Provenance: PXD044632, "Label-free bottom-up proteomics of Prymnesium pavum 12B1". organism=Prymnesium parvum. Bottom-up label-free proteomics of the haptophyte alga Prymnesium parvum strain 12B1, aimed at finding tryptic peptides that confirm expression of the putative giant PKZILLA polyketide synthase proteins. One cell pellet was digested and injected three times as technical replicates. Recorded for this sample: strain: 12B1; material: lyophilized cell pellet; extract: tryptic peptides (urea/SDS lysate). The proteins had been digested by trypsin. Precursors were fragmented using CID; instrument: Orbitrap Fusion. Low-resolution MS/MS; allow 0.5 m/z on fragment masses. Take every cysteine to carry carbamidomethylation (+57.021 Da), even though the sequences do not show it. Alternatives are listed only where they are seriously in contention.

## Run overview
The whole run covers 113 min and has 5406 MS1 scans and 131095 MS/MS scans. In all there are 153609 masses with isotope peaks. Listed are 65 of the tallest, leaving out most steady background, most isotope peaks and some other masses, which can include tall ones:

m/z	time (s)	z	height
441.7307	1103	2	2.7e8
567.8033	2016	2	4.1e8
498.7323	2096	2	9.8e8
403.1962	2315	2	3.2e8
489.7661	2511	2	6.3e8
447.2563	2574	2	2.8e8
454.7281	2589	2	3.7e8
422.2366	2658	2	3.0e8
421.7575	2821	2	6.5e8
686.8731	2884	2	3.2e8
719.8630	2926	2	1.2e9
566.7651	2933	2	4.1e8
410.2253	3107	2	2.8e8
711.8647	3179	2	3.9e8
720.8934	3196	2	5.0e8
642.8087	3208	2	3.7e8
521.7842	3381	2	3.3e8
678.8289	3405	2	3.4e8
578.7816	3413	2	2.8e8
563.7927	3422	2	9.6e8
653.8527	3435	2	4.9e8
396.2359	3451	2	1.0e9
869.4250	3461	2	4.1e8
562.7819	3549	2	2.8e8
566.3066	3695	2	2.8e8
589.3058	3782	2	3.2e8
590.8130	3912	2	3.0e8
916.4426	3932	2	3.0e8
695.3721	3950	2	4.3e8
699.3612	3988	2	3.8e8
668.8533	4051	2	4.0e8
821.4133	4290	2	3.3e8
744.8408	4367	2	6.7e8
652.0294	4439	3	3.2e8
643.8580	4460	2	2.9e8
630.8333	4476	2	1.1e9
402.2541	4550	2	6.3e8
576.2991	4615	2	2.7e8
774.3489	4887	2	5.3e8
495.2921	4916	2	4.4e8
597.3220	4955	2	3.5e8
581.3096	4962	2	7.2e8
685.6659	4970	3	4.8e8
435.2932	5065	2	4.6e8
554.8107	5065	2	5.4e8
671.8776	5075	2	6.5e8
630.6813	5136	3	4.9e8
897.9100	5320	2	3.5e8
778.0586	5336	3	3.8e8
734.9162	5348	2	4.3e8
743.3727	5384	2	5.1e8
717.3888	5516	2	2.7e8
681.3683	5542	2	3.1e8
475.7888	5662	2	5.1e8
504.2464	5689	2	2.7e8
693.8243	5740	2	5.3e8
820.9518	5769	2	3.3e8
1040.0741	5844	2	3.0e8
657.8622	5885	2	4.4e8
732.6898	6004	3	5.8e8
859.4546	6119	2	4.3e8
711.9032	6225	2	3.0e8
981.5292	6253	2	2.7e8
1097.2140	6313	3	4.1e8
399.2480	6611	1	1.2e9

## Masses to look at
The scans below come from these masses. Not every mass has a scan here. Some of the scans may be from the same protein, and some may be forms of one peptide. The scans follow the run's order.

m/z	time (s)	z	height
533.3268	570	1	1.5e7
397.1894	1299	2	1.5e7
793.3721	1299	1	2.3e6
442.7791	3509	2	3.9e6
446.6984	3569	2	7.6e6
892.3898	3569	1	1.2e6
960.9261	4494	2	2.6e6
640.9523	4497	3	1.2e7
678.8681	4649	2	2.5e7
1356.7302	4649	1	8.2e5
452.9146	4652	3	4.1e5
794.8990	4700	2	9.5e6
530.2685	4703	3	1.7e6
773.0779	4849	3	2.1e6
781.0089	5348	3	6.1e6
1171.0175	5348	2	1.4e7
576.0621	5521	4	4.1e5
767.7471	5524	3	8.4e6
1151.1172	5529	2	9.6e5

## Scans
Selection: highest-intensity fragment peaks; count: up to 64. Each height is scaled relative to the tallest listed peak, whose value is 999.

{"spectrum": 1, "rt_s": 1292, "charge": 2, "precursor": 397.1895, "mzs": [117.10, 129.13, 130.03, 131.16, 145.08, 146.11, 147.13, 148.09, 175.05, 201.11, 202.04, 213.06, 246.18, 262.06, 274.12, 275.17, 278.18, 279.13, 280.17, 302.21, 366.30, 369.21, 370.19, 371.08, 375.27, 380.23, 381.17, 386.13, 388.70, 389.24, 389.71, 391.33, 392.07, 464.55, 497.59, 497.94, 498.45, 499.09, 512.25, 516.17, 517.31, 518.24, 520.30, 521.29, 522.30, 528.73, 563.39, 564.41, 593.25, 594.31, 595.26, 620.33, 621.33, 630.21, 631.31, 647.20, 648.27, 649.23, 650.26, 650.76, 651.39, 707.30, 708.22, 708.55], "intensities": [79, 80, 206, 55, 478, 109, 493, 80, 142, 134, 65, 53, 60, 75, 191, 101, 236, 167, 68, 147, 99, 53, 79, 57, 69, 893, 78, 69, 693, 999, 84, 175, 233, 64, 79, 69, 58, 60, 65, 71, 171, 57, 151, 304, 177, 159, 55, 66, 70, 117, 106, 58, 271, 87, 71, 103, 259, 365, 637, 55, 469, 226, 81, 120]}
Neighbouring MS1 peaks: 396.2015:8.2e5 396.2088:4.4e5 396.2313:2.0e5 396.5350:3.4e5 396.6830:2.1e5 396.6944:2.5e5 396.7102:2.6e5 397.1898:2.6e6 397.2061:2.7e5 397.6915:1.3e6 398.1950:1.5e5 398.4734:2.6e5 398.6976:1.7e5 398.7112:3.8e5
Sequences that fit:
  SGEELMK [99%]
From: phosphopyruvate hydratase (AB1Y20_006690, A0AB34IZ43)
Annotated peaks: a2 = 117.10, y1-H2O = 129.13, b2 = 145.08, y1 = 147.13, a3 = 246.18, b3 = 274.12, y2 = 278.18, y3 = 391.33, b5 = 516.17, y4 = 520.30, b6 = 647.20, y5 = 649.23

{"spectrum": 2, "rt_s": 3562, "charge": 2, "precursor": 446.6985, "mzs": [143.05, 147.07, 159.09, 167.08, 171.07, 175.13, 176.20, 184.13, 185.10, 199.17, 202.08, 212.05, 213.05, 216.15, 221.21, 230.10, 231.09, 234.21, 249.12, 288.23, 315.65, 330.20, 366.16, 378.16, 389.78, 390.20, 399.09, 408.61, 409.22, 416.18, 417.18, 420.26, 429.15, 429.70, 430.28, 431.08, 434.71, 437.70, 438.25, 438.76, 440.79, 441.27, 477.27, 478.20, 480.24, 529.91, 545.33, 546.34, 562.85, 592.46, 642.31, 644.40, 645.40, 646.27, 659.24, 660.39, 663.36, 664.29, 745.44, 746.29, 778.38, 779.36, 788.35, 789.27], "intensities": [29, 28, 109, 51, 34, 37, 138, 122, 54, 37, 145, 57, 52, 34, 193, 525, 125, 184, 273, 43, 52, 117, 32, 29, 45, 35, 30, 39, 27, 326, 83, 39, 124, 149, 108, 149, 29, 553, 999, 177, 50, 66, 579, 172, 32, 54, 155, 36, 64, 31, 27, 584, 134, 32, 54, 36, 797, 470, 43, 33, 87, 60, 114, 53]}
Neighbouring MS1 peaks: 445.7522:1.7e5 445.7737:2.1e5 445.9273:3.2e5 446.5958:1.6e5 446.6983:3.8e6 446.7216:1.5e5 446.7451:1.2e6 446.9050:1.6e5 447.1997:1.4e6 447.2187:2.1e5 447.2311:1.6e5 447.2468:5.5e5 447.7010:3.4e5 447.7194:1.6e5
Sequences that fit:
  NDWGWSK [99%]
From: phosphopyruvate hydratase (AB1Y20_006690, A0AB34IZ43)
Annotated peaks: y1 = 147.07, W immonium = 159.09, a2 = 202.08, b2-H2O = 212.05, y2-H2O = 216.15, b2 = 230.10, y2 = 234.21, b3-NH3 = 399.09, b3 = 416.18, b3 M+1 = 417.18, y3 = 420.26, precursor-H2O 2+ = 437.70, y4 = 477.27, y4 M+1 = 478.20, b5-NH3 = 642.31, b5 = 659.24, y5 = 663.36, y6 = 778.38

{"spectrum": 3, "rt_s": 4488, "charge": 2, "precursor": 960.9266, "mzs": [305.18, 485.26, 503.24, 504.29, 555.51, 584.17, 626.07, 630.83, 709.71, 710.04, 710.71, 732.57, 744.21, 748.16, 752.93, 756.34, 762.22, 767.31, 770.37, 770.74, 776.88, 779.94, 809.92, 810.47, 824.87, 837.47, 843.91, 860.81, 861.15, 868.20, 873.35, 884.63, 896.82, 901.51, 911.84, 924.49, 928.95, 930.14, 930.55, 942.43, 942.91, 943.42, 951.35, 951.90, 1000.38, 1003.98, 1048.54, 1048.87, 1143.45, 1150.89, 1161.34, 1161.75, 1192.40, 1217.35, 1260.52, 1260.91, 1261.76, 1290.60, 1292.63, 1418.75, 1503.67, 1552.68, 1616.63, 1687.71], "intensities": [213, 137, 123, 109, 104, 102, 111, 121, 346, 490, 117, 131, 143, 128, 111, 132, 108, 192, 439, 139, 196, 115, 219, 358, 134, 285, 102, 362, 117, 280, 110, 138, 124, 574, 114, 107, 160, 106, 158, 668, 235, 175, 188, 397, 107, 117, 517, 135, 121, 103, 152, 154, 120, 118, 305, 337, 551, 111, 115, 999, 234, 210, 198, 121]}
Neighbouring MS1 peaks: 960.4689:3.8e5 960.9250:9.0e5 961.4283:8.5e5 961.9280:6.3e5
Sequences that fit:
  ANSDDPCLFMSQHLASK [99%]
From: phosphopyruvate hydratase (AB1Y20_006690, A0AB34IZ43)
Annotated peaks: y3 = 305.18, b5-H2O = 485.26, b5 = 503.24, y12 2+ = 710.04, y13 2+ = 767.31, y7 = 770.37, y14 2+ = 824.87, b8 = 873.35, y8 = 901.51, precursor-H2O 2+ = 951.90, y9 = 1048.54, y10 = 1161.75, y12 = 1418.75, b13 = 1503.67, b14 = 1616.63, b15 = 1687.71

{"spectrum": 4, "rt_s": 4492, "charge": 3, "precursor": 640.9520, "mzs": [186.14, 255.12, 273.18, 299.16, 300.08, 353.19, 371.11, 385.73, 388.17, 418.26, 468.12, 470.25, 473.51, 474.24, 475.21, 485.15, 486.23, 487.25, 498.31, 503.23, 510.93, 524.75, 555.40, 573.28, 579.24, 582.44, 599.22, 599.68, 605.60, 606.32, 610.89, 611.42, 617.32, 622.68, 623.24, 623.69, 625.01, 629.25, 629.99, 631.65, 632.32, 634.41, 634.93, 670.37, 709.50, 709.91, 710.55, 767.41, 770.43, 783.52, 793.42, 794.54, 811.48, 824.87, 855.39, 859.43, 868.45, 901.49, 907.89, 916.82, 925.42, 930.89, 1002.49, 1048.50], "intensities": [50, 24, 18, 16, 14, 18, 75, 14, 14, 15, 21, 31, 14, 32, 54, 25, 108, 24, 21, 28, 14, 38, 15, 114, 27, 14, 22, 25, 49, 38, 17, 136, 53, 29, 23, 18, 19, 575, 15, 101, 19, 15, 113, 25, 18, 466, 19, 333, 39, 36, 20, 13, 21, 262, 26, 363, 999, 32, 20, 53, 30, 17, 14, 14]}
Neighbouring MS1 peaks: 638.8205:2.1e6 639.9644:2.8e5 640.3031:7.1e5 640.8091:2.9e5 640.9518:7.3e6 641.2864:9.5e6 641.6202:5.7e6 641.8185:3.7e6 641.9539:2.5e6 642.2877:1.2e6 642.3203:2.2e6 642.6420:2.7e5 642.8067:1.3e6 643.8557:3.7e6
Same neutral mass as scan 3, in a different charge state and at about the same time. The peaks in common include that scan's b5, y7, y8, y12 2+, y13 2+ and y14 2+.
Sequences that fit:
  ANSDDPCLFMSQHLASK [99%]
From: phosphopyruvate hydratase (AB1Y20_006690, A0AB34IZ43)
Annotated peaks: b2 = 186.14, b3-H2O = 255.12, b4-NH3 = 371.11, a5 = 475.21, b5-H2O = 485.15, b5-NH3 = 486.23, b5-NH3 M+1 = 487.25, b5 = 503.23, y9 2+ = 524.75, y15-H2O 3+ or y10-NH3 2+ = 573.28, precursor-H2O 3+ = 634.93, y12 2+ = 709.91, y13 2+ = 767.41, y7 = 770.43, y14 2+ = 824.87, b8-H2O = 855.39, y15-H2O 2+ = 859.43, y15 2+ = 868.45, y8 = 901.49, y16 2+ = 925.42

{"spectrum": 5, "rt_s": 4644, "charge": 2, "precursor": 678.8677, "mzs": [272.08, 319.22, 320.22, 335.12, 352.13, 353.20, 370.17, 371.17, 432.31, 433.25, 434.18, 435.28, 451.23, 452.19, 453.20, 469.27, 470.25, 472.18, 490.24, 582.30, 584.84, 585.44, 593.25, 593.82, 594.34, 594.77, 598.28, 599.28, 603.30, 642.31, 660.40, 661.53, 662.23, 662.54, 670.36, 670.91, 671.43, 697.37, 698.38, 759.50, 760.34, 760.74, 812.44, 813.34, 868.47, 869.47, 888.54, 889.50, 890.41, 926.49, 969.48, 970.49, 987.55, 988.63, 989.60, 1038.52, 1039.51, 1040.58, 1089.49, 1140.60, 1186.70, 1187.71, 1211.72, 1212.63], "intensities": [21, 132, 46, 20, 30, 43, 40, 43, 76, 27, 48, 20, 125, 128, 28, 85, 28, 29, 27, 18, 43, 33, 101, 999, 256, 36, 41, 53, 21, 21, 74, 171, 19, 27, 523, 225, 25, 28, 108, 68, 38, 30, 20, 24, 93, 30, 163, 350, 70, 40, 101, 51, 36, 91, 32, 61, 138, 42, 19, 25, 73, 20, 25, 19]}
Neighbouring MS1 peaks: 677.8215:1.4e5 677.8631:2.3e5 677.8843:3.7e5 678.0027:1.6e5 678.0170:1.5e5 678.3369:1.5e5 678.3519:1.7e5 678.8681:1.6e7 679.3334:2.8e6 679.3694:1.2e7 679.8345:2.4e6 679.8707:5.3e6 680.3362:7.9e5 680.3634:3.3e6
Sequences that fit:
  GNPTVEVDLITAK [99%]
From: phosphopyruvate hydratase (AB1Y20_006690, A0AB34IZ43)
Annotated peaks: y3 = 319.22, b4-H2O = 352.13, b4-NH3 = 353.20, b4 = 370.17, y4 = 432.31, y4 M+1 = 433.25, b5-H2O = 451.23, b5-NH3 = 452.19, b5-NH3 M+1 = 453.20, b5 = 469.27, b5 M+1 = 470.25, y11 2+ = 593.82, b6 = 598.28, y6-H2O = 642.31, y6 = 660.40, precursor-H2O 2+ = 670.36, b7 = 697.37, y7 = 759.50, y7 M+1 = 760.34, b8 = 812.44, y8 = 888.54, y9 = 987.55, b10 = 1038.52

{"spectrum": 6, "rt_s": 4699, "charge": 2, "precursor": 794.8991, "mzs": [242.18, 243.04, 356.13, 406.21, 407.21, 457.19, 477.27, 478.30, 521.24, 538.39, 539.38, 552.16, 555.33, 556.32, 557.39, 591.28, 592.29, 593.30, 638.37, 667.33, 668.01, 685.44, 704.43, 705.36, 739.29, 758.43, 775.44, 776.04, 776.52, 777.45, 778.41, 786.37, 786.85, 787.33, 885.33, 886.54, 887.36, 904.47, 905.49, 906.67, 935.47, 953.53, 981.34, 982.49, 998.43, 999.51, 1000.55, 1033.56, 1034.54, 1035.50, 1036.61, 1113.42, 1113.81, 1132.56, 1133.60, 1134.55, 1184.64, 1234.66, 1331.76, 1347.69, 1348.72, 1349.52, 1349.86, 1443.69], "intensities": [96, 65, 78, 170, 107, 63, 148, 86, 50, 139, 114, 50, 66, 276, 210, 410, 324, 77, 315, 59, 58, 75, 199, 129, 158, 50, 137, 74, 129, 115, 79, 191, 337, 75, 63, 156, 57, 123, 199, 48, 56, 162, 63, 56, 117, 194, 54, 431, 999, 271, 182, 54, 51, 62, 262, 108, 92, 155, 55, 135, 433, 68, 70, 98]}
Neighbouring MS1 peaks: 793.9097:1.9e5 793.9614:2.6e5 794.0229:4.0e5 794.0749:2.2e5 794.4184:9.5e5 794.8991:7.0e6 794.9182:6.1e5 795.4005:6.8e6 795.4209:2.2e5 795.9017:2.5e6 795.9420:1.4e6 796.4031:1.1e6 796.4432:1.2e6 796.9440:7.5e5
Sequences that fit:
  IQNTVEEAINACVK [99%]
From: phosphopyruvate hydratase (AB1Y20_006690, A0AB34IZ43)
Annotated peaks: b2 = 242.18, b3 = 356.13, y3 = 406.21, b4 = 457.19, y4 = 477.27, b5-H2O = 538.39, b5 = 556.32, y5 = 591.28, b6-H2O = 667.33, b6 = 685.44, y6 = 704.43, y7-NH3 = 758.43, y7 = 775.44, precursor-NH3 2+ = 786.85, b8 = 885.33, y8-H2O = 886.54, y8 = 904.47, b9 = 998.43, y9 = 1033.56, y10 = 1132.56, y12 = 1347.69

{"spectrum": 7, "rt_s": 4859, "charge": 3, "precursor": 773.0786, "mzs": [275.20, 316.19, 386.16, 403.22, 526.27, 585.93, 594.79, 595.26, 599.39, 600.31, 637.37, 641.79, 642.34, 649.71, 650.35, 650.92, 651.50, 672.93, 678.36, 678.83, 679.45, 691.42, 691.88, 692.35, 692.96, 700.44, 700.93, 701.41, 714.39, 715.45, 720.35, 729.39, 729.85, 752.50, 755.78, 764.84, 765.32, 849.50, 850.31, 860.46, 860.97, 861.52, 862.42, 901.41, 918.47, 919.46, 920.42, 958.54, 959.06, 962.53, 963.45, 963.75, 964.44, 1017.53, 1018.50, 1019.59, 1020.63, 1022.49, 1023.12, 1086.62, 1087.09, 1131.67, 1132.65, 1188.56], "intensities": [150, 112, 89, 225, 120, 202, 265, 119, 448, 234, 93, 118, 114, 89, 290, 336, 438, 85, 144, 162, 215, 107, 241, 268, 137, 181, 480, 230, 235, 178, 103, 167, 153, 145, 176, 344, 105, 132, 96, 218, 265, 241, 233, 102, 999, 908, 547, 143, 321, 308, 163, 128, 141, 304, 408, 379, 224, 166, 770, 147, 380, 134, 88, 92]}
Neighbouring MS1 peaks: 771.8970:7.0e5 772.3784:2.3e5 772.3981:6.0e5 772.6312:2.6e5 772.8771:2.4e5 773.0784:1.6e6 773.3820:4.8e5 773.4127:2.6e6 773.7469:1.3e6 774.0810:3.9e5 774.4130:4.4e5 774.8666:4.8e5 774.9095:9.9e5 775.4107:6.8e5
Sequences that fit:
  AVHNVNTIIGPALVGM(+15.99)DPVQQK [99%]
From: phosphopyruvate hydratase (AB1Y20_006690, A0AB34IZ43)
Annotated peaks: y2 = 275.20, y3 = 403.22, y5 = 599.39, y5 M+1 = 600.31, b13 2+ = 650.92, y13 2+ = 678.83, b14-H2O 2+ = 691.42, b14 2+ = 700.44, y6 = 714.39, b8 = 849.50, y7 = 861.52, y8-NH3 = 901.41, y8 = 918.47, b9 = 962.53, b9 M+1 = 963.45, y9 = 1017.53

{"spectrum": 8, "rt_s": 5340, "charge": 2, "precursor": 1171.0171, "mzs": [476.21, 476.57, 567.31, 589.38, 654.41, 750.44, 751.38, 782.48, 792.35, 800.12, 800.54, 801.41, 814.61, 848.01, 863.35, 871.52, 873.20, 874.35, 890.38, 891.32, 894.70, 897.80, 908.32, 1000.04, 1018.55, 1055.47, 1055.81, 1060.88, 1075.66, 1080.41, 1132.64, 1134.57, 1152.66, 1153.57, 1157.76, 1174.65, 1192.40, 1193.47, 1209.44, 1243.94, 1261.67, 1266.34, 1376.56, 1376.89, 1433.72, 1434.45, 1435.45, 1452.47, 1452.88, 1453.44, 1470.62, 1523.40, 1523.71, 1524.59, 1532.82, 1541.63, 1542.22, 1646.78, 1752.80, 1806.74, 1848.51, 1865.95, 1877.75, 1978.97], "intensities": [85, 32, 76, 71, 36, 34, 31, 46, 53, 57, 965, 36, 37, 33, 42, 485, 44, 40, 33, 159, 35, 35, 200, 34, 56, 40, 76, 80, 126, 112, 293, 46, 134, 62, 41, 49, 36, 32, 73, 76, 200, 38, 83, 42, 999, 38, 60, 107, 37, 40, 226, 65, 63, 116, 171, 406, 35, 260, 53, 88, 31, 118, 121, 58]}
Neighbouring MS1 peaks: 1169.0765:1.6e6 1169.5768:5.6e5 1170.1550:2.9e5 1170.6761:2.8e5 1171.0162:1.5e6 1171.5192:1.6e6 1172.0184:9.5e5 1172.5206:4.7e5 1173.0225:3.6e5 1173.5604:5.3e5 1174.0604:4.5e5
Sequences that fit:
  YGQDACNVGDEGGFAPNILESK [99%]
From: phosphopyruvate hydratase (AB1Y20_006690, A0AB34IZ43)
Annotated peaks: y4 = 476.21, y5 = 589.38, y7-H2O = 782.48, b7-NH3 = 792.35, y7 = 800.54, y7 M+1 = 801.41, y8 = 871.52, b8-H2O = 890.38, b8-NH3 = 891.32, b8 = 908.32, y9 = 1018.55, y20 2+ = 1060.88, y10 = 1075.66, b10 = 1080.41, y11 = 1132.64, b11-NH3 = 1192.40, b11-NH3 M+1 = 1193.47, b11 = 1209.44, y12 = 1261.67, b12 = 1266.34, y13 = 1376.56, y14 = 1433.72, b14-H2O = 1452.47, b14 = 1470.62, b15-H2O = 1523.71, b15-NH3 = 1524.59, y15 = 1532.82, b15 = 1541.63, y16 = 1646.78, b17 = 1752.80, y17 = 1806.74, b18 = 1865.95, y18 = 1877.75, b19 = 1978.97

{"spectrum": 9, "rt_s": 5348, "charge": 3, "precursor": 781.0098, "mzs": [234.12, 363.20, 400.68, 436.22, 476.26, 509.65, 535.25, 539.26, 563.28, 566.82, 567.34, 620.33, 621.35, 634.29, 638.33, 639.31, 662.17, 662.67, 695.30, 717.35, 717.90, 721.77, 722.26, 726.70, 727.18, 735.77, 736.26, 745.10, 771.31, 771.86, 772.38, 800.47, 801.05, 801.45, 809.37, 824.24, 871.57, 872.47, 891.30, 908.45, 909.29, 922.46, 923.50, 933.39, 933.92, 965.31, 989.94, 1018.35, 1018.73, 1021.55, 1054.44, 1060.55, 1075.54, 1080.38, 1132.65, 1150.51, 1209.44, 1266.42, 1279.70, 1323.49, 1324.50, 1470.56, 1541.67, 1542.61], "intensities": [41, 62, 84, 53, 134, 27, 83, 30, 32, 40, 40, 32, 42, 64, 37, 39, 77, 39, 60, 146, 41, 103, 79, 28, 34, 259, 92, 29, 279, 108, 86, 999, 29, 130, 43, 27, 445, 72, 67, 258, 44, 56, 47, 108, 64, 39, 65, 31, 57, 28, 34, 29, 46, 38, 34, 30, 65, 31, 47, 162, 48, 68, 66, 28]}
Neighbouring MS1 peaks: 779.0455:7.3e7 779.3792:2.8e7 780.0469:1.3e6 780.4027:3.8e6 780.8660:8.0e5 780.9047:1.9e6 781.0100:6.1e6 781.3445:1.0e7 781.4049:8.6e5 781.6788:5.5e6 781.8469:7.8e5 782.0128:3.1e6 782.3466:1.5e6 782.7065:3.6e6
The same neutral mass as scan 8, at another charge and at about the same time. Shared peaks include scan 8's b12, b14, b15, y4, y7, y8, y10 and y11.
Sequences that fit:
  YGQDACNVGDEGGFAPNILESK [90%]
From: phosphopyruvate hydratase (AB1Y20_006690, A0AB34IZ43)
Annotated peaks: y2 = 234.12, y3 = 363.20, y7 2+ = 400.68, y4 = 476.26, b5 = 535.25, y11 2+ = 566.82, b13 2+ = 662.17, b6 = 695.30, y14 2+ = 717.35, b14 2+ = 735.77, b15 2+ = 771.31, y7 = 800.47, b7 = 809.37, y8 = 871.57, y8 M+1 = 872.47, b8-NH3 = 891.30, b8 = 908.45, b8 M+1 = 909.29, b18 2+ = 933.39, b9 = 965.31, b19 2+ = 989.94, b20 2+ = 1054.44, y10 = 1075.54, b10 = 1080.38, y11 = 1132.65, b11 = 1209.44, b12 = 1266.42, b13 = 1323.49, b13 M+1 = 1324.50, b14 = 1470.56, b15 = 1541.67, b15 M+1 = 1542.61

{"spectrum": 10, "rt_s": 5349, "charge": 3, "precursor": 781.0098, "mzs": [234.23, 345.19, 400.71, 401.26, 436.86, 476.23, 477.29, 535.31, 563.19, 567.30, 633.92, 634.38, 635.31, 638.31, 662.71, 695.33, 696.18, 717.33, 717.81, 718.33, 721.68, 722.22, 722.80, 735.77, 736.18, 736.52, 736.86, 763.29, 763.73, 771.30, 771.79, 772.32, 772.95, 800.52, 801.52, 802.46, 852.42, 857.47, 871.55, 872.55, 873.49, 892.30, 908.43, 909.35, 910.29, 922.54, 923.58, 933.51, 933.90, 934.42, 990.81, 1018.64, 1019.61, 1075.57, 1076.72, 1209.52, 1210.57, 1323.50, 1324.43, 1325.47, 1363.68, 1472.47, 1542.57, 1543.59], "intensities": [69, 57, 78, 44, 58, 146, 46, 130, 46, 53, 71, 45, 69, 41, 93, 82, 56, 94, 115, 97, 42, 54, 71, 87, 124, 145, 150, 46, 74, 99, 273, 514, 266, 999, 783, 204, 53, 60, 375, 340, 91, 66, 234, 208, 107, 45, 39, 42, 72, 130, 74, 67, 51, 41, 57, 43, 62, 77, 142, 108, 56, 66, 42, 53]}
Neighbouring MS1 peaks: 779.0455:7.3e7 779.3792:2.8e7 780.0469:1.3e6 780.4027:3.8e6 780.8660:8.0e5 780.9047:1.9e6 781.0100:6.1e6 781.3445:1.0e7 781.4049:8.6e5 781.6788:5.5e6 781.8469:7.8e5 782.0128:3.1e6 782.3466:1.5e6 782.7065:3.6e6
The same precursor as scan 9 and at about the same time. Shared peaks include scan 9's b18 2+, y2, y4, y7, y7 2+, y8, y10 and y14 2+.
Sequences that fit:
  YGQDACNVGDEGGFAPNILESK [90%]
From: phosphopyruvate hydratase (AB1Y20_006690, A0AB34IZ43)
Annotated peaks: y2 = 234.23, y3-H2O = 345.19, y7 2+ = 400.71, y4 = 476.23, y4 M+1 = 477.29, b5 = 535.31, b12 2+ = 633.92, b13 2+ = 662.71, b6 = 695.33, y14 2+ = 717.81, b14 2+ = 736.18, b15 2+ = 771.79, y7 = 800.52, y8 = 871.55, b8 = 908.43, b18 2+ = 933.51, y9 = 1018.64, y9 M+1 = 1019.61, y10 = 1075.57, b11 = 1209.52, b13 = 1323.50

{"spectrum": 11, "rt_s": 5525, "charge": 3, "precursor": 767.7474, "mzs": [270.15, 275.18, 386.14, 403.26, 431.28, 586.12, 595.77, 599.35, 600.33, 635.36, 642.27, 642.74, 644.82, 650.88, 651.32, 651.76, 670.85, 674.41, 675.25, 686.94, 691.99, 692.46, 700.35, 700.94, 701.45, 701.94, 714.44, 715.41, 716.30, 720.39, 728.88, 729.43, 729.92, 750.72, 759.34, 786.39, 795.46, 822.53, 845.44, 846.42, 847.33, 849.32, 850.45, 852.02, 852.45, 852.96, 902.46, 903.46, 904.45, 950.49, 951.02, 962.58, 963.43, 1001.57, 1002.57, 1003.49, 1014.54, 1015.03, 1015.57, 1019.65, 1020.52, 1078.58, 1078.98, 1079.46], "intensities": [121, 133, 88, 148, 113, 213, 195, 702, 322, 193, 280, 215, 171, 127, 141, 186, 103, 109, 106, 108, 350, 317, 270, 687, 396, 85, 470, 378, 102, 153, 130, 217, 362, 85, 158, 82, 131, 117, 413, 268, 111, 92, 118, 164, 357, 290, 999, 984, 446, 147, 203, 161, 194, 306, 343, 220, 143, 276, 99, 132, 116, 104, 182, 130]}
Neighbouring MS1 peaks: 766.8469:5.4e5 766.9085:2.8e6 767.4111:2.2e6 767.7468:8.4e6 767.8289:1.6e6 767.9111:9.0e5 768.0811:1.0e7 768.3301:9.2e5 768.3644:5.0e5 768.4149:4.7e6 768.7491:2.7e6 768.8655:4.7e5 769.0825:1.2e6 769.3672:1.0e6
Compared with scan 7, this peptide measures about 15.99 Da lighter. Shared peaks include that scan's b9, b13 2+, b14 2+, y2, y3, y5 and y6. Shifted by that mass, divided by the ion's charge: that scan's y7 to 845.44, y8 to 902.46, y9 to 1001.57, y13 2+ to 670.85.
Sequences that fit:
  AVHNVNTIIGPALVGMDPVQQK [99%]
From: phosphopyruvate hydratase (AB1Y20_006690, A0AB34IZ43)
Annotated peaks: y2 = 275.18, y3 = 403.26, y5 = 599.35, y5 M+1 = 600.33, b6 = 635.36, b13 2+ = 650.88, y13 2+ = 670.85, b14 2+ = 700.35, y6 = 714.44, b15 2+ = 728.88, y7 = 845.44, y7 M+1 = 846.42, b17 2+ = 852.45, y8 = 902.46, b19 2+ = 950.49, b9 = 962.58, y9 = 1001.57, b10-NH3 = 1002.57, b10-NH3 M+1 = 1003.49, b20 2+ = 1014.54, b10 = 1019.65

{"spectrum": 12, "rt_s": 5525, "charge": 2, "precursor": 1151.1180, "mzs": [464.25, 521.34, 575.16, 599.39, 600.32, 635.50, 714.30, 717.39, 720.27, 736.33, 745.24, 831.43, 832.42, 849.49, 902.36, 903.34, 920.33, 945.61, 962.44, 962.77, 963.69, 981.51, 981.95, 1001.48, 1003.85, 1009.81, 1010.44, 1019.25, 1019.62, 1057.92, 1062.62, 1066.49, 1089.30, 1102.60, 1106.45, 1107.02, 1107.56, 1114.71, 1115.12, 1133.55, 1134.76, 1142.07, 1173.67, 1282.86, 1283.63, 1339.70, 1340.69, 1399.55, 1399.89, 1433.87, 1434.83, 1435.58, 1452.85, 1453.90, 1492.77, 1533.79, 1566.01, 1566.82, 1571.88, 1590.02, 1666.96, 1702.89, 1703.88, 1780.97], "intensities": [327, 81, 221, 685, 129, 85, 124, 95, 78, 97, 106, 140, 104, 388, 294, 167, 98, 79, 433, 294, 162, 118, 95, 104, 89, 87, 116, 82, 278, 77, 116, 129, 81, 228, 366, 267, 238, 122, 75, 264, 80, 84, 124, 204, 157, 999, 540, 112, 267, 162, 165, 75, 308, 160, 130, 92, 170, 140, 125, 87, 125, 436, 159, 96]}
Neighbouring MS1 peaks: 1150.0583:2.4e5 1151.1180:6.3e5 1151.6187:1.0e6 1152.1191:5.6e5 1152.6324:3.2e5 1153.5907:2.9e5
Same neutral mass as scan 11, in a different charge state and at about the same time. Shared peaks include scan 11's b6, b9, b10, y5, y6, y8 and y9.
Sequences that fit:
  AVHNVNTIIGPALVGMDPVQQK [99%]
From: phosphopyruvate hydratase (AB1Y20_006690, A0AB34IZ43)
Annotated peaks: b5 = 521.34, y5 = 599.39, y5 M+1 = 600.32, b6 = 635.50, y6 = 714.30, b7 = 736.33, b8-H2O = 831.43, b8 = 849.49, y8 = 902.36, y8 M+1 = 903.34, b9-NH3 = 945.61, b9 = 962.44, y9 = 1001.48, b10 = 1019.62, y10 = 1114.71, y21 2+ = 1115.12, precursor-H2O 2+ = 1142.07, y12 or b13-H2O = 1282.86, y13 = 1339.70, y13 M+1 = 1340.69, b14 = 1399.89, y14-H2O = 1434.83, y14 = 1452.85, y14 M+1 = 1453.90, y15 = 1566.01, y15 M+1 = 1566.82, y16 = 1666.96, b17 = 1702.89, b17 M+1 = 1703.88, y17 = 1780.97

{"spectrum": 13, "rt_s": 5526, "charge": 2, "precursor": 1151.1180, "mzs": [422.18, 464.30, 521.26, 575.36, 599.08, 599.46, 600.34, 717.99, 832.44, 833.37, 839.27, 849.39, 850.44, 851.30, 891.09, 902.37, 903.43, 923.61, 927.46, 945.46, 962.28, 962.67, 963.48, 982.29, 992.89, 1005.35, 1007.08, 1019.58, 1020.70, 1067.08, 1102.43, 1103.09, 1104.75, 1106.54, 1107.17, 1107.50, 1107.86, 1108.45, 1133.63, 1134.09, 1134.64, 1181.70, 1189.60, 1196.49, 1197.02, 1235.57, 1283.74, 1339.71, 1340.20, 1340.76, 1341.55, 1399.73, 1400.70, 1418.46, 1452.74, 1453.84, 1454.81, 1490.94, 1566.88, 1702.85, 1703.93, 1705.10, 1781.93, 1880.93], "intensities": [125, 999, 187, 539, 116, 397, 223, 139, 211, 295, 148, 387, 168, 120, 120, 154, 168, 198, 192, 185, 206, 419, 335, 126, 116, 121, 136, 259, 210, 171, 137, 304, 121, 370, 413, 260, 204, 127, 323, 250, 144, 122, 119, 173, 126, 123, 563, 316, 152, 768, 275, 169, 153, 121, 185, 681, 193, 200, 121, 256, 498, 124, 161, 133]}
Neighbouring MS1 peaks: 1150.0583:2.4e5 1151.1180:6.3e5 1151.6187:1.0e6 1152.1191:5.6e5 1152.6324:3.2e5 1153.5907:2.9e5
Same precursor as scan 12 and at about the same time. Recurring here: that scan's b9, b10, b14, b17, y5, y8, y13 and y14.
Sequences that fit:
  AVHNVNTIIGPALVGMDPVQQK [90%]
From: phosphopyruvate hydratase (AB1Y20_006690, A0AB34IZ43)
Annotated peaks: b4 = 422.18, b5 = 521.26, y5 = 599.46, b8-NH3 = 832.44, b8 = 849.39, b8 M+1 = 850.44, y17 2+ = 891.09, y8 = 902.37, b9-NH3 = 945.46, b9 = 962.67, b10 = 1019.58, b10 M+1 = 1020.70, b13-NH3 = 1283.74, y13 = 1339.71, b14 = 1399.73, b14 M+1 = 1400.70, y14 = 1452.74, b17 = 1702.85, b18-H2O = 1781.93, b19-H2O = 1880.93

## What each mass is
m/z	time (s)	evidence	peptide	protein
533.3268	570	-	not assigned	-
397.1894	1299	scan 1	SGEELMK	phosphopyruvate hydratase (A0AB34IZ43)
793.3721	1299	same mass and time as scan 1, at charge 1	SGEELMK	phosphopyruvate hydratase (A0AB34IZ43)
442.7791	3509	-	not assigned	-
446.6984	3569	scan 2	NDWGWSK	phosphopyruvate hydratase (A0AB34IZ43)
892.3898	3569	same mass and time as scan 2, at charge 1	NDWGWSK	phosphopyruvate hydratase (A0AB34IZ43)
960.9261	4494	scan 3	ANSDDPCLFMSQHLASK	phosphopyruvate hydratase (A0AB34IZ43)
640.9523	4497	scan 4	ANSDDPCLFMSQHLASK	phosphopyruvate hydratase (A0AB34IZ43)
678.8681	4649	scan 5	GNPTVEVDLITAK	phosphopyruvate hydratase (A0AB34IZ43)
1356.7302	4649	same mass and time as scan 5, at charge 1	GNPTVEVDLITAK	phosphopyruvate hydratase (A0AB34IZ43)
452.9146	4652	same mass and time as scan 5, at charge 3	GNPTVEVDLITAK	phosphopyruvate hydratase (A0AB34IZ43)
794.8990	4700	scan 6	IQNTVEEAINACVK	phosphopyruvate hydratase (A0AB34IZ43)
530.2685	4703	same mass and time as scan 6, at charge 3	IQNTVEEAINACVK	phosphopyruvate hydratase (A0AB34IZ43)
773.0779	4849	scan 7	AVHNVNTIIGPALVGM(+15.99)DPVQQK	phosphopyruvate hydratase (A0AB34IZ43)
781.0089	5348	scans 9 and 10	YGQDACNVGDEGGFAPNILESK	phosphopyruvate hydratase (A0AB34IZ43)
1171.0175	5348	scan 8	YGQDACNVGDEGGFAPNILESK	phosphopyruvate hydratase (A0AB34IZ43)
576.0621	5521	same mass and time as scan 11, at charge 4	AVHNVNTIIGPALVGMDPVQQK	phosphopyruvate hydratase (A0AB34IZ43)
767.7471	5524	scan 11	AVHNVNTIIGPALVGMDPVQQK	phosphopyruvate hydratase (A0AB34IZ43)
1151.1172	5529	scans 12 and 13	AVHNVNTIIGPALVGMDPVQQK	phosphopyruvate hydratase (A0AB34IZ43)

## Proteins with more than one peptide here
- Scans 1, 2, 3, 4, 5, 6, 7, 8, 9, 10, 11, 12 and 13: 7 peptides of phosphopyruvate hydratase (AB1Y20_006690, A0AB34IZ43). These scans cover residues 15-45, 68-80, 118-139, 154-160, 259-280 and 334-340 of its 498 residues.